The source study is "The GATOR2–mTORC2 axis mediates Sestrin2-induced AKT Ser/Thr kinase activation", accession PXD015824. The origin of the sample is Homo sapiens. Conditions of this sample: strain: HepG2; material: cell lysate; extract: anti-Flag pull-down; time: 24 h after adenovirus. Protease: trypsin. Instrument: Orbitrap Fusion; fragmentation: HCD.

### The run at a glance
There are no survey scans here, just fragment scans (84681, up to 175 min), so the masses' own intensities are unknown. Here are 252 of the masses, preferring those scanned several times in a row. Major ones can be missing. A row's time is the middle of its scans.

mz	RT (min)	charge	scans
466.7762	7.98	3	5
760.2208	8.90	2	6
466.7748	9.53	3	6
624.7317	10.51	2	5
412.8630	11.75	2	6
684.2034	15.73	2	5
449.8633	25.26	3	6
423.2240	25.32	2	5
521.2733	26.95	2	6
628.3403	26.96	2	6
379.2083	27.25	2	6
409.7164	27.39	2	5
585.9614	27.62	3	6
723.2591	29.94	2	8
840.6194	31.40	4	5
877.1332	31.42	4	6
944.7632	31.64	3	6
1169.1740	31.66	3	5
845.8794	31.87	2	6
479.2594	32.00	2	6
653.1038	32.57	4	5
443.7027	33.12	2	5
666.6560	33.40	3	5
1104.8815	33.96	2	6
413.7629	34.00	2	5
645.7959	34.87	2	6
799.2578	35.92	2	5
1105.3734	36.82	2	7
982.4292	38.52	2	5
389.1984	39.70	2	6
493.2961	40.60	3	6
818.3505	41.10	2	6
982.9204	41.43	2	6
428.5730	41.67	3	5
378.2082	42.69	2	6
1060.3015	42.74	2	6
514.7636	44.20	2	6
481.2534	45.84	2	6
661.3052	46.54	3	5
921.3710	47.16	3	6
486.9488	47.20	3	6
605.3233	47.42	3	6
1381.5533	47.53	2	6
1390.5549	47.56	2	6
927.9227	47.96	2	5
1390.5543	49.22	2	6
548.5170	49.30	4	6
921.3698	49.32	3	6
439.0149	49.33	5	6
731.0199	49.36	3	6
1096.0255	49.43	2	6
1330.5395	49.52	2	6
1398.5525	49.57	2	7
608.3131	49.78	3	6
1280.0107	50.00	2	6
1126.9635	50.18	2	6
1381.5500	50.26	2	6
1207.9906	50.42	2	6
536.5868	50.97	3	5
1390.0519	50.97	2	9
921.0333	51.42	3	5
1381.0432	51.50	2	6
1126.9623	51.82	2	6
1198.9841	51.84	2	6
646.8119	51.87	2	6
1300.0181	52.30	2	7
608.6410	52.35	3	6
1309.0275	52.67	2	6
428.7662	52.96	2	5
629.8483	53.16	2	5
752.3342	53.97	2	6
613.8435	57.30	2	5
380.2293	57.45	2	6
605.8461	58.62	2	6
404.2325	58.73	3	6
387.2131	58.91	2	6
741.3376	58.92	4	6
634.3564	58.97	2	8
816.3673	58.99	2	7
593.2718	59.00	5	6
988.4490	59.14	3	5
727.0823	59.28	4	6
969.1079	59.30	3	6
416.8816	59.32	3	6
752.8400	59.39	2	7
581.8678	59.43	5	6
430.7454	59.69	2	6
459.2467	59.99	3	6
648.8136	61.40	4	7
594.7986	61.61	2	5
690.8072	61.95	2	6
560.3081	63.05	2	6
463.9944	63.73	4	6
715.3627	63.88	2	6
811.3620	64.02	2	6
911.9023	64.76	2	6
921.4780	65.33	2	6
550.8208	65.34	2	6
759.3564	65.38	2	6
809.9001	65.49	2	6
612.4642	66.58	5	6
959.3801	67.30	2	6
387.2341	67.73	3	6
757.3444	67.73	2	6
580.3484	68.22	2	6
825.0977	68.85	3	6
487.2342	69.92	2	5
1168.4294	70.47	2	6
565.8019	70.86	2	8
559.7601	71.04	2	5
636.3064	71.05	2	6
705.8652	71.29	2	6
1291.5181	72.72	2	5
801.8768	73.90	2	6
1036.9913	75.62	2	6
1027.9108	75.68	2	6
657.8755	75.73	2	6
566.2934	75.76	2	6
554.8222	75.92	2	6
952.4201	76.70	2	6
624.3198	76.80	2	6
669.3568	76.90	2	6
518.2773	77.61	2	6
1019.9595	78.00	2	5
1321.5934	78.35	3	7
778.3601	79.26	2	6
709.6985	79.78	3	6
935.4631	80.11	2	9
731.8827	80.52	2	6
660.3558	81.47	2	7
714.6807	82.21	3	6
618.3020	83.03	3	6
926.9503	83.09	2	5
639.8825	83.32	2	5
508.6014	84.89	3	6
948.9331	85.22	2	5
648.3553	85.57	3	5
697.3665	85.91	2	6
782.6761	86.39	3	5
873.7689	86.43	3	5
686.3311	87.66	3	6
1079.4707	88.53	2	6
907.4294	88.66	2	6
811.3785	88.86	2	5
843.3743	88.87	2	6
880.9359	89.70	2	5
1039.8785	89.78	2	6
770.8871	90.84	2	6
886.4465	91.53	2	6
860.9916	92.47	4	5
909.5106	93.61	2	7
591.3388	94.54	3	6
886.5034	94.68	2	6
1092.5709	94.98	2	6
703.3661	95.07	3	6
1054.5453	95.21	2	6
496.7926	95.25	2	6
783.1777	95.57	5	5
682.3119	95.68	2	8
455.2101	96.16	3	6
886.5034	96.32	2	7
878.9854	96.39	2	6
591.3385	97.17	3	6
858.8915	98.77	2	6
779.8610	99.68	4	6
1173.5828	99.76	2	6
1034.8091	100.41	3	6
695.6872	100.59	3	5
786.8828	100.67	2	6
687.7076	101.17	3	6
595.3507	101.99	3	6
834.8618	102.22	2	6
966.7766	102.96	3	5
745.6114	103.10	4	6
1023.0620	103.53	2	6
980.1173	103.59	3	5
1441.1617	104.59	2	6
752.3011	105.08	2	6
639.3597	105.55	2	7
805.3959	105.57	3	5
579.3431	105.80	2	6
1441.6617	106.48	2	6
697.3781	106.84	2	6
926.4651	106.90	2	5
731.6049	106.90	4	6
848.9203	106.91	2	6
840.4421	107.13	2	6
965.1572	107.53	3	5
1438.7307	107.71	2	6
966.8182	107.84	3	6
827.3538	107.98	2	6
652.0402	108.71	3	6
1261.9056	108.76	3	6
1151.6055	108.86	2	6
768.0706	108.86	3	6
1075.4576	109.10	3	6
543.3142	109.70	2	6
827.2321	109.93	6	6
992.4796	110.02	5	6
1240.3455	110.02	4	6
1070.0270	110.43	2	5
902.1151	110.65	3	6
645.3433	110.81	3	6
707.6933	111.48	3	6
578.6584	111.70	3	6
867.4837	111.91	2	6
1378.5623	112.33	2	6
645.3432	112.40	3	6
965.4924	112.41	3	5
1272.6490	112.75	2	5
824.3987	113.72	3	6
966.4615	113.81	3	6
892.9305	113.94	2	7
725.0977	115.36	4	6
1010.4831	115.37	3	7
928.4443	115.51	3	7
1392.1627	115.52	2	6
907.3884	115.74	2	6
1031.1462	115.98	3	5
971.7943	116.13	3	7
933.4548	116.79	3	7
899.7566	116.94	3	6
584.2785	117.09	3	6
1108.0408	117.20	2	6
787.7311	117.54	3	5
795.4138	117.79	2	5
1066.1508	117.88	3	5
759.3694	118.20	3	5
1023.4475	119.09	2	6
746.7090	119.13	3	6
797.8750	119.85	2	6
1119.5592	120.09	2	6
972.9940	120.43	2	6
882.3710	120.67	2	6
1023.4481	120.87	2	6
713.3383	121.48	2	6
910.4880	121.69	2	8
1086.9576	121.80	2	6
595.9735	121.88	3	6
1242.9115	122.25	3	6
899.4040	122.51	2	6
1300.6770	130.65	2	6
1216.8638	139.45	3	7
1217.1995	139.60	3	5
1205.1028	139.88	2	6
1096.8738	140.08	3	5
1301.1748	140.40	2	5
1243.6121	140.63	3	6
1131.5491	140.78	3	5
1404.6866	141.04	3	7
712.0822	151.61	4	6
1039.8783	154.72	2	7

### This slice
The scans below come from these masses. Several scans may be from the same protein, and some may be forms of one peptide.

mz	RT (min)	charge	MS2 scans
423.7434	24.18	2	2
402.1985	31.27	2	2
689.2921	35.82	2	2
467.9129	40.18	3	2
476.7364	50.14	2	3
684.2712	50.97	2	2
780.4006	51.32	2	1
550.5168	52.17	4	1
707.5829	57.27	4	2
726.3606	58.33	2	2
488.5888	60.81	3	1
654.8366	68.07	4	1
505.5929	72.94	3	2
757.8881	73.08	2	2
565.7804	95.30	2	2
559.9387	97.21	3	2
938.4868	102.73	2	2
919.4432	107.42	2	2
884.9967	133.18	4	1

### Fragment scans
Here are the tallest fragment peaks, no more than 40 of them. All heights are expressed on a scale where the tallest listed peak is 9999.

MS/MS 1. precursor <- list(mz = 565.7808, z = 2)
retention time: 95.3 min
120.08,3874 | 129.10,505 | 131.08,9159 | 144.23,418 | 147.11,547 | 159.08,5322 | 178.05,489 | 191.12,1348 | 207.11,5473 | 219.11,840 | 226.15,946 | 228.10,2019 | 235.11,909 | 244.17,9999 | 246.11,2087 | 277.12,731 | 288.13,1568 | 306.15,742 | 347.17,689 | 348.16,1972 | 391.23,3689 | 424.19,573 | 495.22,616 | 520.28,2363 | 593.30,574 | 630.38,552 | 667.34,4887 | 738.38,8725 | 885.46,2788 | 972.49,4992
ID: SASFAFEFPK
ID confidence: confident
Close rivals: none
From: Inactive tyrosine-protein kinase PRAG1 (PRAG1, Q86YV5)
Peak labels: y2+ = 244.17, a2+ = 131.08, y6+ = 738.38, internal-SF-CO = 207.11, b2+ = 159.08, y8+ = 972.49, y5+ = 667.34, imm F = 120.08, y3+ = 391.23, y7+ = 885.46, y4+ = 520.28, b3+ = 246.11, b3-H2O+ = 228.10, internal-AFE = 348.16, internal-ASF-H2O = 288.13, internal-FA-CO = 191.12, y2-H2O+ = 226.15, internal-SF = 235.11, internal-FA = 219.11, internal-ASF = 306.15, internal-FE = 277.12, internal-FAFE = 495.22, internal-FEF = 424.19, y1+ = 147.11, y1-H2O+ = 129.10

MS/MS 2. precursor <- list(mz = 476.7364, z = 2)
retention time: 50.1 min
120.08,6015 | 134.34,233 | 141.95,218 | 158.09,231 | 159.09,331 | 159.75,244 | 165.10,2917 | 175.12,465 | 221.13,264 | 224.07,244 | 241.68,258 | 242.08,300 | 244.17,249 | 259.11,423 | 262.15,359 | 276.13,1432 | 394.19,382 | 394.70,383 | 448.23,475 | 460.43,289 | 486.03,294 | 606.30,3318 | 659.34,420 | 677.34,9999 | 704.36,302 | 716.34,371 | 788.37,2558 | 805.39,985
ID: FQAGTWSR
ID confidence: confident
Close rivals: none
From: Inactive tyrosine-protein kinase PRAG1 (PRAG1, Q86YV5)
Peak labels: y6+ = 677.34, imm F = 120.08, y5+ = 606.30, y7-NH3+ = 788.37, b2+ = 276.13, y7+ = 805.39, y3+ = 448.23, y1+ = 175.12, b2-NH3+ = 259.11, y7-H2O++ iso1 = 394.70, y7-H2O++ = 394.19, y2+ = 262.15, imm W = 159.09, y1-NH3+ = 158.09

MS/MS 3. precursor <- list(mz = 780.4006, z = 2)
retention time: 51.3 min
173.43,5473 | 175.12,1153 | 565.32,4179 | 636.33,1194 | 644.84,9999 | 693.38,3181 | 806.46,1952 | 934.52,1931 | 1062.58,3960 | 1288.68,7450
ID: DGVPEGAQLQGPVHR
ID confidence: confident
Close rivals: none
From: Y-box-binding protein 3 (YBX3, P16989)
Peak labels: y12++ = 644.84, y12+ = 1288.68, y5+ = 565.32, y10+ = 1062.58, y6+ = 693.38, y7+ = 806.46, y8+ = 934.52, y12-NH3++ = 636.33, y1+ = 175.12

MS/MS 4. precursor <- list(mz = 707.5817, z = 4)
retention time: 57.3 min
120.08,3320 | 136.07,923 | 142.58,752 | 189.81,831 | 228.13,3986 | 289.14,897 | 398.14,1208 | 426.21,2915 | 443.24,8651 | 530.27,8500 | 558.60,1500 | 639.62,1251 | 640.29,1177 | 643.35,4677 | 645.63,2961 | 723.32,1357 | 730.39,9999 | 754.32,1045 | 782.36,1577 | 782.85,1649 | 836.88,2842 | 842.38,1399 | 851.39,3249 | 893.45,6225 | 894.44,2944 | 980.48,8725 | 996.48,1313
ID: LNLSHSETNVHDESHFSYSLSPGNR
ID confidence: fairly confident
Close rivals: none
From: Inactive tyrosine-protein kinase PRAG1 (PRAG1, Q86YV5)
Peak labels: y7+ = 730.39, y9+ = 980.48, y4+ = 443.24, y5+ = 530.27, y8+ = 893.45, y6+ = 643.35, b2+ = 228.13, imm F = 120.08, b17+++ = 645.63, y4-NH3+ = 426.21, b14++ = 782.36, b15-NH3++ = 842.38, b9+ = 996.48, imm Y = 136.07

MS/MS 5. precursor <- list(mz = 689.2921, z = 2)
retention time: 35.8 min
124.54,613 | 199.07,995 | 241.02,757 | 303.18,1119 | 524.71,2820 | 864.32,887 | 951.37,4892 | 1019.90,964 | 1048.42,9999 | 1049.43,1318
ID: ESLPSEDDSDQR
ID confidence: fairly confident
Close rivals: none
From: Inactive tyrosine-protein kinase PRAG1 (PRAG1, Q86YV5)
Peak labels: y9+ = 1048.42, y8+ = 951.37, y9++ = 524.71, y2+ = 303.18, b2-H2O+ = 199.07, y7+ = 864.32

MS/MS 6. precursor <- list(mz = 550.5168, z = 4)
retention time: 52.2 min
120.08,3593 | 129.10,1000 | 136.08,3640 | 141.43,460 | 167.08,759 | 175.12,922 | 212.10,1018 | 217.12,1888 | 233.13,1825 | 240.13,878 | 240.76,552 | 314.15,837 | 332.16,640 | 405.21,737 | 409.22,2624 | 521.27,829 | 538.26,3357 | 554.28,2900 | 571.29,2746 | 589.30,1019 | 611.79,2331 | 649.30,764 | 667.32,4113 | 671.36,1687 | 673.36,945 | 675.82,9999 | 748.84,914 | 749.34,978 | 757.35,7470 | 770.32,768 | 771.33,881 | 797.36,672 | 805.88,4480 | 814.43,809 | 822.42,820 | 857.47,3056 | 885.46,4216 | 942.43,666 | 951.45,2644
ID: EKPSFPYQDRPSTQESFR
ID confidence: confident
Close rivals: none
From: Inactive tyrosine-protein kinase PRAG1 (PRAG1, Q86YV5)
Peak labels: y11++ = 675.82, y12++ = 757.35, y13++ = 805.88, y11-NH3++ = 667.32, imm Y = 136.08, imm F = 120.08, y4+ = 538.26, y9++ = 554.28, b5-H2O+ = 571.29, y8+ = 951.45, y3+ = 409.22, y10++ = 611.79, b5+ = 589.30, y12-NH3++ iso1 = 749.34, y1+ = 175.12, y12-NH3++ = 748.84, b2-H2O+ = 240.13, internal-PSF-H2O = 314.15, y5-NH3+ = 649.30, y13-NH3++ = 797.36, internal-PSF = 332.16

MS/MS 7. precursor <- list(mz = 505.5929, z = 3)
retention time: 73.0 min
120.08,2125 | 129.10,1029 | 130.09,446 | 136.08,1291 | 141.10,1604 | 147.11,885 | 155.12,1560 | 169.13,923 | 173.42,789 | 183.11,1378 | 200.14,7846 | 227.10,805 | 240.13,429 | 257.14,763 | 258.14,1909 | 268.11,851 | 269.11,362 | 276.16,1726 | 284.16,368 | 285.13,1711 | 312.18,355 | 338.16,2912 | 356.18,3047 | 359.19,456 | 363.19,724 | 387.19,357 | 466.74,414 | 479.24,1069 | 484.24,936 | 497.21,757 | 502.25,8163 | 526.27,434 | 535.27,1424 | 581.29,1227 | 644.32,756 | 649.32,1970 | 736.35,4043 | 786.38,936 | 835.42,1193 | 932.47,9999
ID: NIAFHPVSFPEEK
ID confidence: confident
Close rivals: none
From: Inactive tyrosine-protein kinase PRAG1 (PRAG1, Q86YV5)
Peak labels: y8+ = 932.47, y4+ = 502.25, a2+ = 200.14, y6+ = 736.35, imm F = 120.08, y5+ = 649.32, y2-H2O+ = 258.14, y2+ = 276.16, internal-FH = 285.13, y9++ = 535.27, y7+ = 835.42, y1-H2O+ = 129.10, y4-H2O+ = 484.24, y1+ = 147.11, internal-PE = 227.10, internal-FH-CO = 257.14, y11++ = 644.32, y1-NH3+ = 130.09, y9-H2O++ = 526.27, y8++ = 466.74, internal-PVS = 284.16, y3-H2O+ = 387.19

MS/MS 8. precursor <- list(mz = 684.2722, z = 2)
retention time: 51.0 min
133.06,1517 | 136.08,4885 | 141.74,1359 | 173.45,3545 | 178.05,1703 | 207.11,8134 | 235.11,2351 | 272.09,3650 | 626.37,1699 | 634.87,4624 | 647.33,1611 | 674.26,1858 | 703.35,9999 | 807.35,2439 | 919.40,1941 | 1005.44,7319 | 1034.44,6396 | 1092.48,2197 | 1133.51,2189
ID: DC[+57.0215]SPTC[+57.0215]WEQGK
ID confidence: fairly confident
Close rivals: none
From: Inactive tyrosine-protein kinase PRAG1 (PRAG1, Q86YV5)
Peak labels: y8+ = 1005.44, y6+ = 807.35, y9+ = 1092.48, y5+ = 647.33

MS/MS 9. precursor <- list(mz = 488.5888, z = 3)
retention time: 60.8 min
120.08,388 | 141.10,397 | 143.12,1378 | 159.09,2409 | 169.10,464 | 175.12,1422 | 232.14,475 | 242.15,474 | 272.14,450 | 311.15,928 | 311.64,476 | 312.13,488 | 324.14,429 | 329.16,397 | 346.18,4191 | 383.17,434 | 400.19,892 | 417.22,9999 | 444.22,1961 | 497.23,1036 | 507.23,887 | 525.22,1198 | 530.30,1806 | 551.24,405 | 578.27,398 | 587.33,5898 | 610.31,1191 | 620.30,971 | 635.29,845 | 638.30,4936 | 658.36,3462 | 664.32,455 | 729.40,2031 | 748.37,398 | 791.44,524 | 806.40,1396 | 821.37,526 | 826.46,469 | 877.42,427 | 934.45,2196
ID: GSGHWLPAAGLAGNR
ID confidence: confident
Close rivals: none
From: Inactive tyrosine-protein kinase PRAG1 (PRAG1, Q86YV5)
Peak labels: y4+ = 417.22, y6+ = 587.33, b6+ = 638.30, y3+ = 346.18, y7+ = 658.36, imm W = 159.09, b10+ = 934.45, y8+ = 729.40, y5+ = 530.30, y1+ = 175.12, b8+ = 806.40, b5+ = 525.22, a6+ = 610.31, a5+ = 497.23, b6-H2O+ = 620.30, y4-NH3+ = 400.19, internal-AGL = 242.15, y9+ = 826.46, internal-PA = 169.10, y2-NH3+ = 272.14, internal-HW = 324.14, b9+ = 877.42, internal-PA-CO = 141.10, y3-NH3+ = 329.16

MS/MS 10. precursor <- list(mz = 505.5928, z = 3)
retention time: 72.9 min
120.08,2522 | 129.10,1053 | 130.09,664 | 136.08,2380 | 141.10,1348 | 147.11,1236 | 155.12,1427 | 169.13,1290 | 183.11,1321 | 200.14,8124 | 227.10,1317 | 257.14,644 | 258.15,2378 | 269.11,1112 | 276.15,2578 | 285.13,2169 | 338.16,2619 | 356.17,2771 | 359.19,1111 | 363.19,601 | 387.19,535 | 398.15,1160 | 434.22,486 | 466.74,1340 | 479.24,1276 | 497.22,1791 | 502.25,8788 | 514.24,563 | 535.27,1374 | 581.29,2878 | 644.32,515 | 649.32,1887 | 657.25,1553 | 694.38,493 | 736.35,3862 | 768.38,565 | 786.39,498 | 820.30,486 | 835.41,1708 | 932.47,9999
The same precursor as scan 7 and at about the same time. Recurring here: that scan's y4+, y5+, y6+, y7+, y8+, y8++, y9++ and y11++.
ID: NIAFHPVSFPEEK
ID confidence: confident
Close rivals: none
From: Inactive tyrosine-protein kinase PRAG1 (PRAG1, Q86YV5)
Peak labels: y8+ = 932.47, y4+ = 502.25, a2+ = 200.14, y6+ = 736.35, internal-AFH = 356.17, y2+ = 276.15, imm F = 120.08, y2-H2O+ = 258.15, internal-FH = 285.13, y5+ = 649.32, y7+ = 835.41, y9++ = 535.27, y8++ = 466.74, internal-PE = 227.10, y1+ = 147.11, y1-H2O+ = 129.10, y1-NH3+ = 130.09, internal-FH-CO = 257.14, y3-H2O+ = 387.19, y11++ = 644.32
Likely interfering peptide: HMEVC[+57.0215]YIFASEK/3 at m/z 505.23, with b2+ = 269.11, y3+ = 363.19, b3+ = 398.15, y4+ = 434.22, b4+ = 497.22, y5+ = 581.29, b5+ = 657.25, y6+ = 694.38

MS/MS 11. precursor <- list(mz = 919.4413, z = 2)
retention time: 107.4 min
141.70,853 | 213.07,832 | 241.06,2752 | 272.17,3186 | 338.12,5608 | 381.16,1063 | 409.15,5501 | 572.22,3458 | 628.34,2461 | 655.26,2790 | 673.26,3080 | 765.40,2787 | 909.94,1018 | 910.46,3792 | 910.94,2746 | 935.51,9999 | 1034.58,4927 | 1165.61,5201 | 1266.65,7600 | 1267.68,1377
ID: C[+39.9949]PPAYTMVGLHNLEPR
ID confidence: leaning
Close rivals: none
From: Inactive tyrosine-protein kinase PRAG1 (PRAG1, Q86YV5), if the peptide is right
Peak labels: y8+ = 935.51, y11+ = 1266.65, b3+ = 338.12, b4+ = 409.15, y10+ = 1165.61, y9+ = 1034.58, b5+ = 572.22, y2+ = 272.17, b6+ = 673.26, b6-H2O+ = 655.26, y6+ = 765.40, b2+ = 241.06, y5+ = 628.34, a2+ = 213.07

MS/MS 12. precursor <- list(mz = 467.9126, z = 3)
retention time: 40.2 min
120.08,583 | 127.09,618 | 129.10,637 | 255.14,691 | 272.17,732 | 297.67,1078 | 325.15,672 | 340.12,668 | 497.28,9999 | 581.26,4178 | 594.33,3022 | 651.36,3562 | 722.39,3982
ID: SDHQLVAGPPQPR
ID confidence: confident
Close rivals: none
From: Inactive tyrosine-protein kinase PRAG1 (PRAG1, Q86YV5)
Peak labels: y4+ = 497.28, b5+ = 581.26, y7+ = 722.39, y6+ = 651.36, y5+ = 594.33, y5++ = 297.67, y2+ = 272.17, y2-NH3+ = 255.14, b3+ = 340.12

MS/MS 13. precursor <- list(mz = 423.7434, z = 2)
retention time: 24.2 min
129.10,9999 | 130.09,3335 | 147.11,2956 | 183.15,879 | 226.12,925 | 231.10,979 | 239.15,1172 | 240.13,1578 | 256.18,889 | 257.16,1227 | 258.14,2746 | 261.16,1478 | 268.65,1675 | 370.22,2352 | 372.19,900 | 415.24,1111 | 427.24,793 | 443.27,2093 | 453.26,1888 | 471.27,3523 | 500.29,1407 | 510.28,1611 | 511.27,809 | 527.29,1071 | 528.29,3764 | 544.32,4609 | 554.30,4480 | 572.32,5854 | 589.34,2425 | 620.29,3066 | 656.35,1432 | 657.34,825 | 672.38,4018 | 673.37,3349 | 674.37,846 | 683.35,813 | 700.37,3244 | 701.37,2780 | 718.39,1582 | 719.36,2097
ID: RVNTTQK
ID confidence: confident
Close rivals: none
From: Large ribosomal subunit protein uL4 (RPL4, P36578)
Peak labels: y1-H2O+ = 129.10, b5+ = 572.32, a5+ = 544.32, b5-H2O+ = 554.30, a6+ = 672.38, b4+ = 471.27, y1-NH3+ = 130.09, b6+ = 700.37, y1+ = 147.11, y2-NH3+ = 258.14, b3+ = 370.22, a4+ = 443.27, b4-H2O+ = 453.26, y2-H2O+ = 257.16, b2-NH3+ = 239.15, b2+ = 256.18, b6-NH3+ = 683.35

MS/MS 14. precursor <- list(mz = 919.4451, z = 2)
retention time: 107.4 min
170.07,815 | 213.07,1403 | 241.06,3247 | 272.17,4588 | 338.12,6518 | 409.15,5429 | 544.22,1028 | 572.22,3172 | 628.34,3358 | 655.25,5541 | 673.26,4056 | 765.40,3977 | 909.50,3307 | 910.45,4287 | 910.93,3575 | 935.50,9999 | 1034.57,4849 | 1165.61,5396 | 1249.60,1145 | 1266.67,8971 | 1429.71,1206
ID: C[+39.9949]PPAYTMVGLHNLEPR
ID confidence: tentative
Close rivals: none
From: Inactive tyrosine-protein kinase PRAG1 (PRAG1, Q86YV5), if the peptide is right
Peak labels: y8+ = 935.50, y11+ = 1266.67, b3+ = 338.12, b6-H2O+ = 655.25, b4+ = 409.15, y10+ = 1165.61, y9+ = 1034.57, y2+ = 272.17, b6+ = 673.26, y6+ = 765.40, precursor-NH3++ = 910.93, y5+ = 628.34, b2+ = 241.06, b5+ = 572.22, a2+ = 213.07, a5+ = 544.22

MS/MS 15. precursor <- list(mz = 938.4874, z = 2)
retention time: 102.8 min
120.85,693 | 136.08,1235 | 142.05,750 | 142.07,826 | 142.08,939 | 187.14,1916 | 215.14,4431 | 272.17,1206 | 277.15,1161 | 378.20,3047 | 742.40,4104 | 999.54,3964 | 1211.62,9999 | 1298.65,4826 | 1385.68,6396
ID: TIYLSSPDSAVGVQWPR
ID confidence: confident
Close rivals: none
From: Inactive tyrosine-protein kinase PRAG1 (PRAG1, Q86YV5)
Peak labels: y11+ = 1211.62, y13+ = 1385.68, y12+ = 1298.65, b2+ = 215.14, y6+ = 742.40, y9+ = 999.54, b3+ = 378.20, a2+ = 187.14, imm Y = 136.08, y2+ = 272.17, internal-IY = 277.15

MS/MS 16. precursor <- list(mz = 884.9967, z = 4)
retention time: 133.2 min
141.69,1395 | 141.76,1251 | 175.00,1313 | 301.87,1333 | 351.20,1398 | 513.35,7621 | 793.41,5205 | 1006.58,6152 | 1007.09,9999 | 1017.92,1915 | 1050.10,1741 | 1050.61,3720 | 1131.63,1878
ID: QEDLPPLPALSLYSPGLQQLAHLLLEADPIKR as its M+1 isotope
ID confidence: tentative
Close rivals: none
From: Inactive tyrosine-protein kinase PRAG1 (PRAG1, Q86YV5), if the peptide is right
Peak labels: y18++ iso1 = 1007.09, y4+ = 513.35, y18++ = 1006.58, b7+ = 793.41, y20++ = 1131.63, y19++ = 1050.10

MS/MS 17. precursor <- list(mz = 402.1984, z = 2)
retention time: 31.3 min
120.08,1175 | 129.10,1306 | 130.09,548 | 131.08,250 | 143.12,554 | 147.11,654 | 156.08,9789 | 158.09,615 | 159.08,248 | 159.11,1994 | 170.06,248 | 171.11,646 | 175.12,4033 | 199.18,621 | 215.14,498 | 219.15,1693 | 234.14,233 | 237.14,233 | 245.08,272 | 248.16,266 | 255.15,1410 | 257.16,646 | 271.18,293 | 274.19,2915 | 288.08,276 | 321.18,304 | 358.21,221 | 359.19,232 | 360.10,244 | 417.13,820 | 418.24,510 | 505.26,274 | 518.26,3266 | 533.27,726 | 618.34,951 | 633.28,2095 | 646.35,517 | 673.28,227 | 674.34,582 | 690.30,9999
ID: LGDDEVR
ID confidence: confident
Close rivals: none
From: Caprin-1 (CAPRIN1, Q14444)
Peak labels: y6+ = 690.30, y1+ = 175.12, y4+ = 518.26, y2+ = 274.19, y5+ = 633.28, internal-GDDE = 417.13, b2+ = 171.11, y2-NH3+ = 257.16, y1-NH3+ = 158.09, a2+ = 143.12, internal-GDD = 288.08, internal-DE = 245.08, internal-DDE = 360.10, y6-NH3+ = 673.28

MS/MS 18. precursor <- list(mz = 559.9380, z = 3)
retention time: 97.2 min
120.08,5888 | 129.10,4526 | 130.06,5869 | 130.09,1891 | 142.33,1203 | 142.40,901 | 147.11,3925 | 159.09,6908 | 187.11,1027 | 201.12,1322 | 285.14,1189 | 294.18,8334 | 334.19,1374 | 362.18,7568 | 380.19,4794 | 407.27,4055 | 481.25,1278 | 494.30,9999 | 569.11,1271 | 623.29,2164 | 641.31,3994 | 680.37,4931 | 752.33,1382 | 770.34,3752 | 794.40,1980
ID: ELHFNENNWSLFK
ID confidence: confident
Close rivals: none
From: Inactive tyrosine-protein kinase PRAG1 (PRAG1, Q86YV5)
Peak labels: y4+ = 494.30, y2+ = 294.18, b3-H2O+ = 362.18, imm W = 159.09, imm F = 120.08, y5+ = 680.37, b3+ = 380.19, y1-H2O+ = 129.10, y3+ = 407.27, b5+ = 641.31, y1+ = 147.11, b6+ = 770.34, b5-H2O+ = 623.29, y1-NH3+ = 130.09, b6-H2O+ = 752.33, internal-SL = 201.12, internal-HF = 285.14

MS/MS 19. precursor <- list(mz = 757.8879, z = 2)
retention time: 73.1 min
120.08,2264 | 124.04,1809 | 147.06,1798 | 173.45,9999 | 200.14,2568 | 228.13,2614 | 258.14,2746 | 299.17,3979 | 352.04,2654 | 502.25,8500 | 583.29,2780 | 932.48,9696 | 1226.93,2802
ID: NIAFHPVSFPEEK
ID confidence: fairly confident
Close rivals: none
From: Inactive tyrosine-protein kinase PRAG1 (PRAG1, Q86YV5)
Peak labels: y8+ = 932.48, y4+ = 502.25, b3+ = 299.17, b5+ = 583.29, y2-H2O+ = 258.14, b2+ = 228.13, a2+ = 200.14, imm F = 120.08

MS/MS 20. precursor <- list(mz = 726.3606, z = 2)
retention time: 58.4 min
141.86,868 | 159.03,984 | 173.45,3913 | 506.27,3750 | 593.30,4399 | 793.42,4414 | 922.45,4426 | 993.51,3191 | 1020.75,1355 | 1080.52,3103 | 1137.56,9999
ID: VSQGSAESLSPSFR
ID confidence: confident
Close rivals: none
From: Inactive tyrosine-protein kinase PRAG1 (PRAG1, Q86YV5)
Peak labels: y11+ = 1137.56, y8+ = 922.45, y7+ = 793.42, y5+ = 593.30, y4+ = 506.27, y9+ = 993.51, y10+ = 1080.52

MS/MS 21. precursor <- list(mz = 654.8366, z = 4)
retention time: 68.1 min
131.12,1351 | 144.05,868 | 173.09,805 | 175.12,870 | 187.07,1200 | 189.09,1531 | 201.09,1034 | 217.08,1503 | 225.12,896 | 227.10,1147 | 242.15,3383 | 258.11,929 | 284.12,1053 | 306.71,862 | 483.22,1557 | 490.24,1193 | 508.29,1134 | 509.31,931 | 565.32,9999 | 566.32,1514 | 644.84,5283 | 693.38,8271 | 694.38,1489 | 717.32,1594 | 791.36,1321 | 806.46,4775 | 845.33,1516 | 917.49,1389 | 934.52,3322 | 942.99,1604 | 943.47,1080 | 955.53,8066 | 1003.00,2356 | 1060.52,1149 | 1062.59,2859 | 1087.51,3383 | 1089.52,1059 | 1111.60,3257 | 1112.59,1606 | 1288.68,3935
Against scan 3, this peptide measures about 1056.53 Da heavier. Shared peaks include scan 3's y1+, y5+, y6+, y7+, y8+, y10+, y12+ and y12++.
ID: IQAGEIGEMKDGVPEGAQLQGPVHR
ID confidence: fairly confident
Close rivals: none
From: Y-box-binding protein 3 (YBX3, P16989)
Peak labels: y5+ = 565.32, y6+ = 693.38, y12++ = 644.84, y7+ = 806.46, y12+ = 1288.68, b2+ = 242.15, y8+ = 934.52, y10+ = 1062.59, y19++ = 1003.00, internal-PEGAQ = 483.22, y13++ = 694.38, y8-NH3+ = 917.49, internal-GE = 187.07, internal-PE = 227.10, internal-PEG = 284.12, internal-AGE = 258.11, b2-NH3+ = 225.12, y1+ = 175.12

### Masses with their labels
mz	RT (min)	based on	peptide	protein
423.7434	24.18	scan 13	RVNTTQK	RPL4
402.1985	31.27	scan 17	LGDDEVR	CAPRIN1
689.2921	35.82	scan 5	ESLPSEDDSDQR	PRAG1
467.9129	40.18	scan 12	SDHQLVAGPPQPR	PRAG1
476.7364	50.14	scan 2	FQAGTWSR	PRAG1
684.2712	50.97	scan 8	DC[+57.0215]SPTC[+57.0215]WEQGK	PRAG1
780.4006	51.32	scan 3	DGVPEGAQLQGPVHR	YBX3
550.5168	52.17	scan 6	EKPSFPYQDRPSTQESFR	PRAG1
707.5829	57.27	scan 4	LNLSHSETNVHDESHFSYSLSPGNR	PRAG1
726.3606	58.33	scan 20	VSQGSAESLSPSFR	PRAG1
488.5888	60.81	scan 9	GSGHWLPAAGLAGNR	PRAG1
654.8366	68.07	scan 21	IQAGEIGEMKDGVPEGAQLQGPVHR	YBX3
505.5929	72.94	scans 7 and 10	NIAFHPVSFPEEK	PRAG1
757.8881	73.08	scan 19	NIAFHPVSFPEEK	PRAG1
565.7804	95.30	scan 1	SASFAFEFPK	PRAG1
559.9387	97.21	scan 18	ELHFNENNWSLFK	PRAG1
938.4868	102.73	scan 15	TIYLSSPDSAVGVQWPR	PRAG1
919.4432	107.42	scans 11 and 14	C[+39.9949]PPAYTMVGLHNLEPR (uncertain)	PRAG1, if the peptide is right
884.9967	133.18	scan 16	QEDLPPLPALSLYSPGLQQLAHLLLEADPIKR as its M+1 isotope (uncertain)	PRAG1, if the peptide is right

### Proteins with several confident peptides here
- Scans 1, 2, 4, 5, 6, 7, 8, 9, 10, 12, 15, 18, 19 and 20: 12 peptides of Inactive tyrosine-protein kinase PRAG1 (PRAG1, Q86YV5). These scans cover residues 38-50, 174-186, 191-208, 230-241, 283-293, 487-503, 628-635, 694-703, 736-749, 847-871, 888-902 and 981-993 of its 1406 residues. Scans 11, 14 and 16 may belong here too.
- Scans 3 and 21: 2 peptides of Y-box-binding protein 3 (YBX3, P16989). These scans cover residues 259-283 of its 372 residues.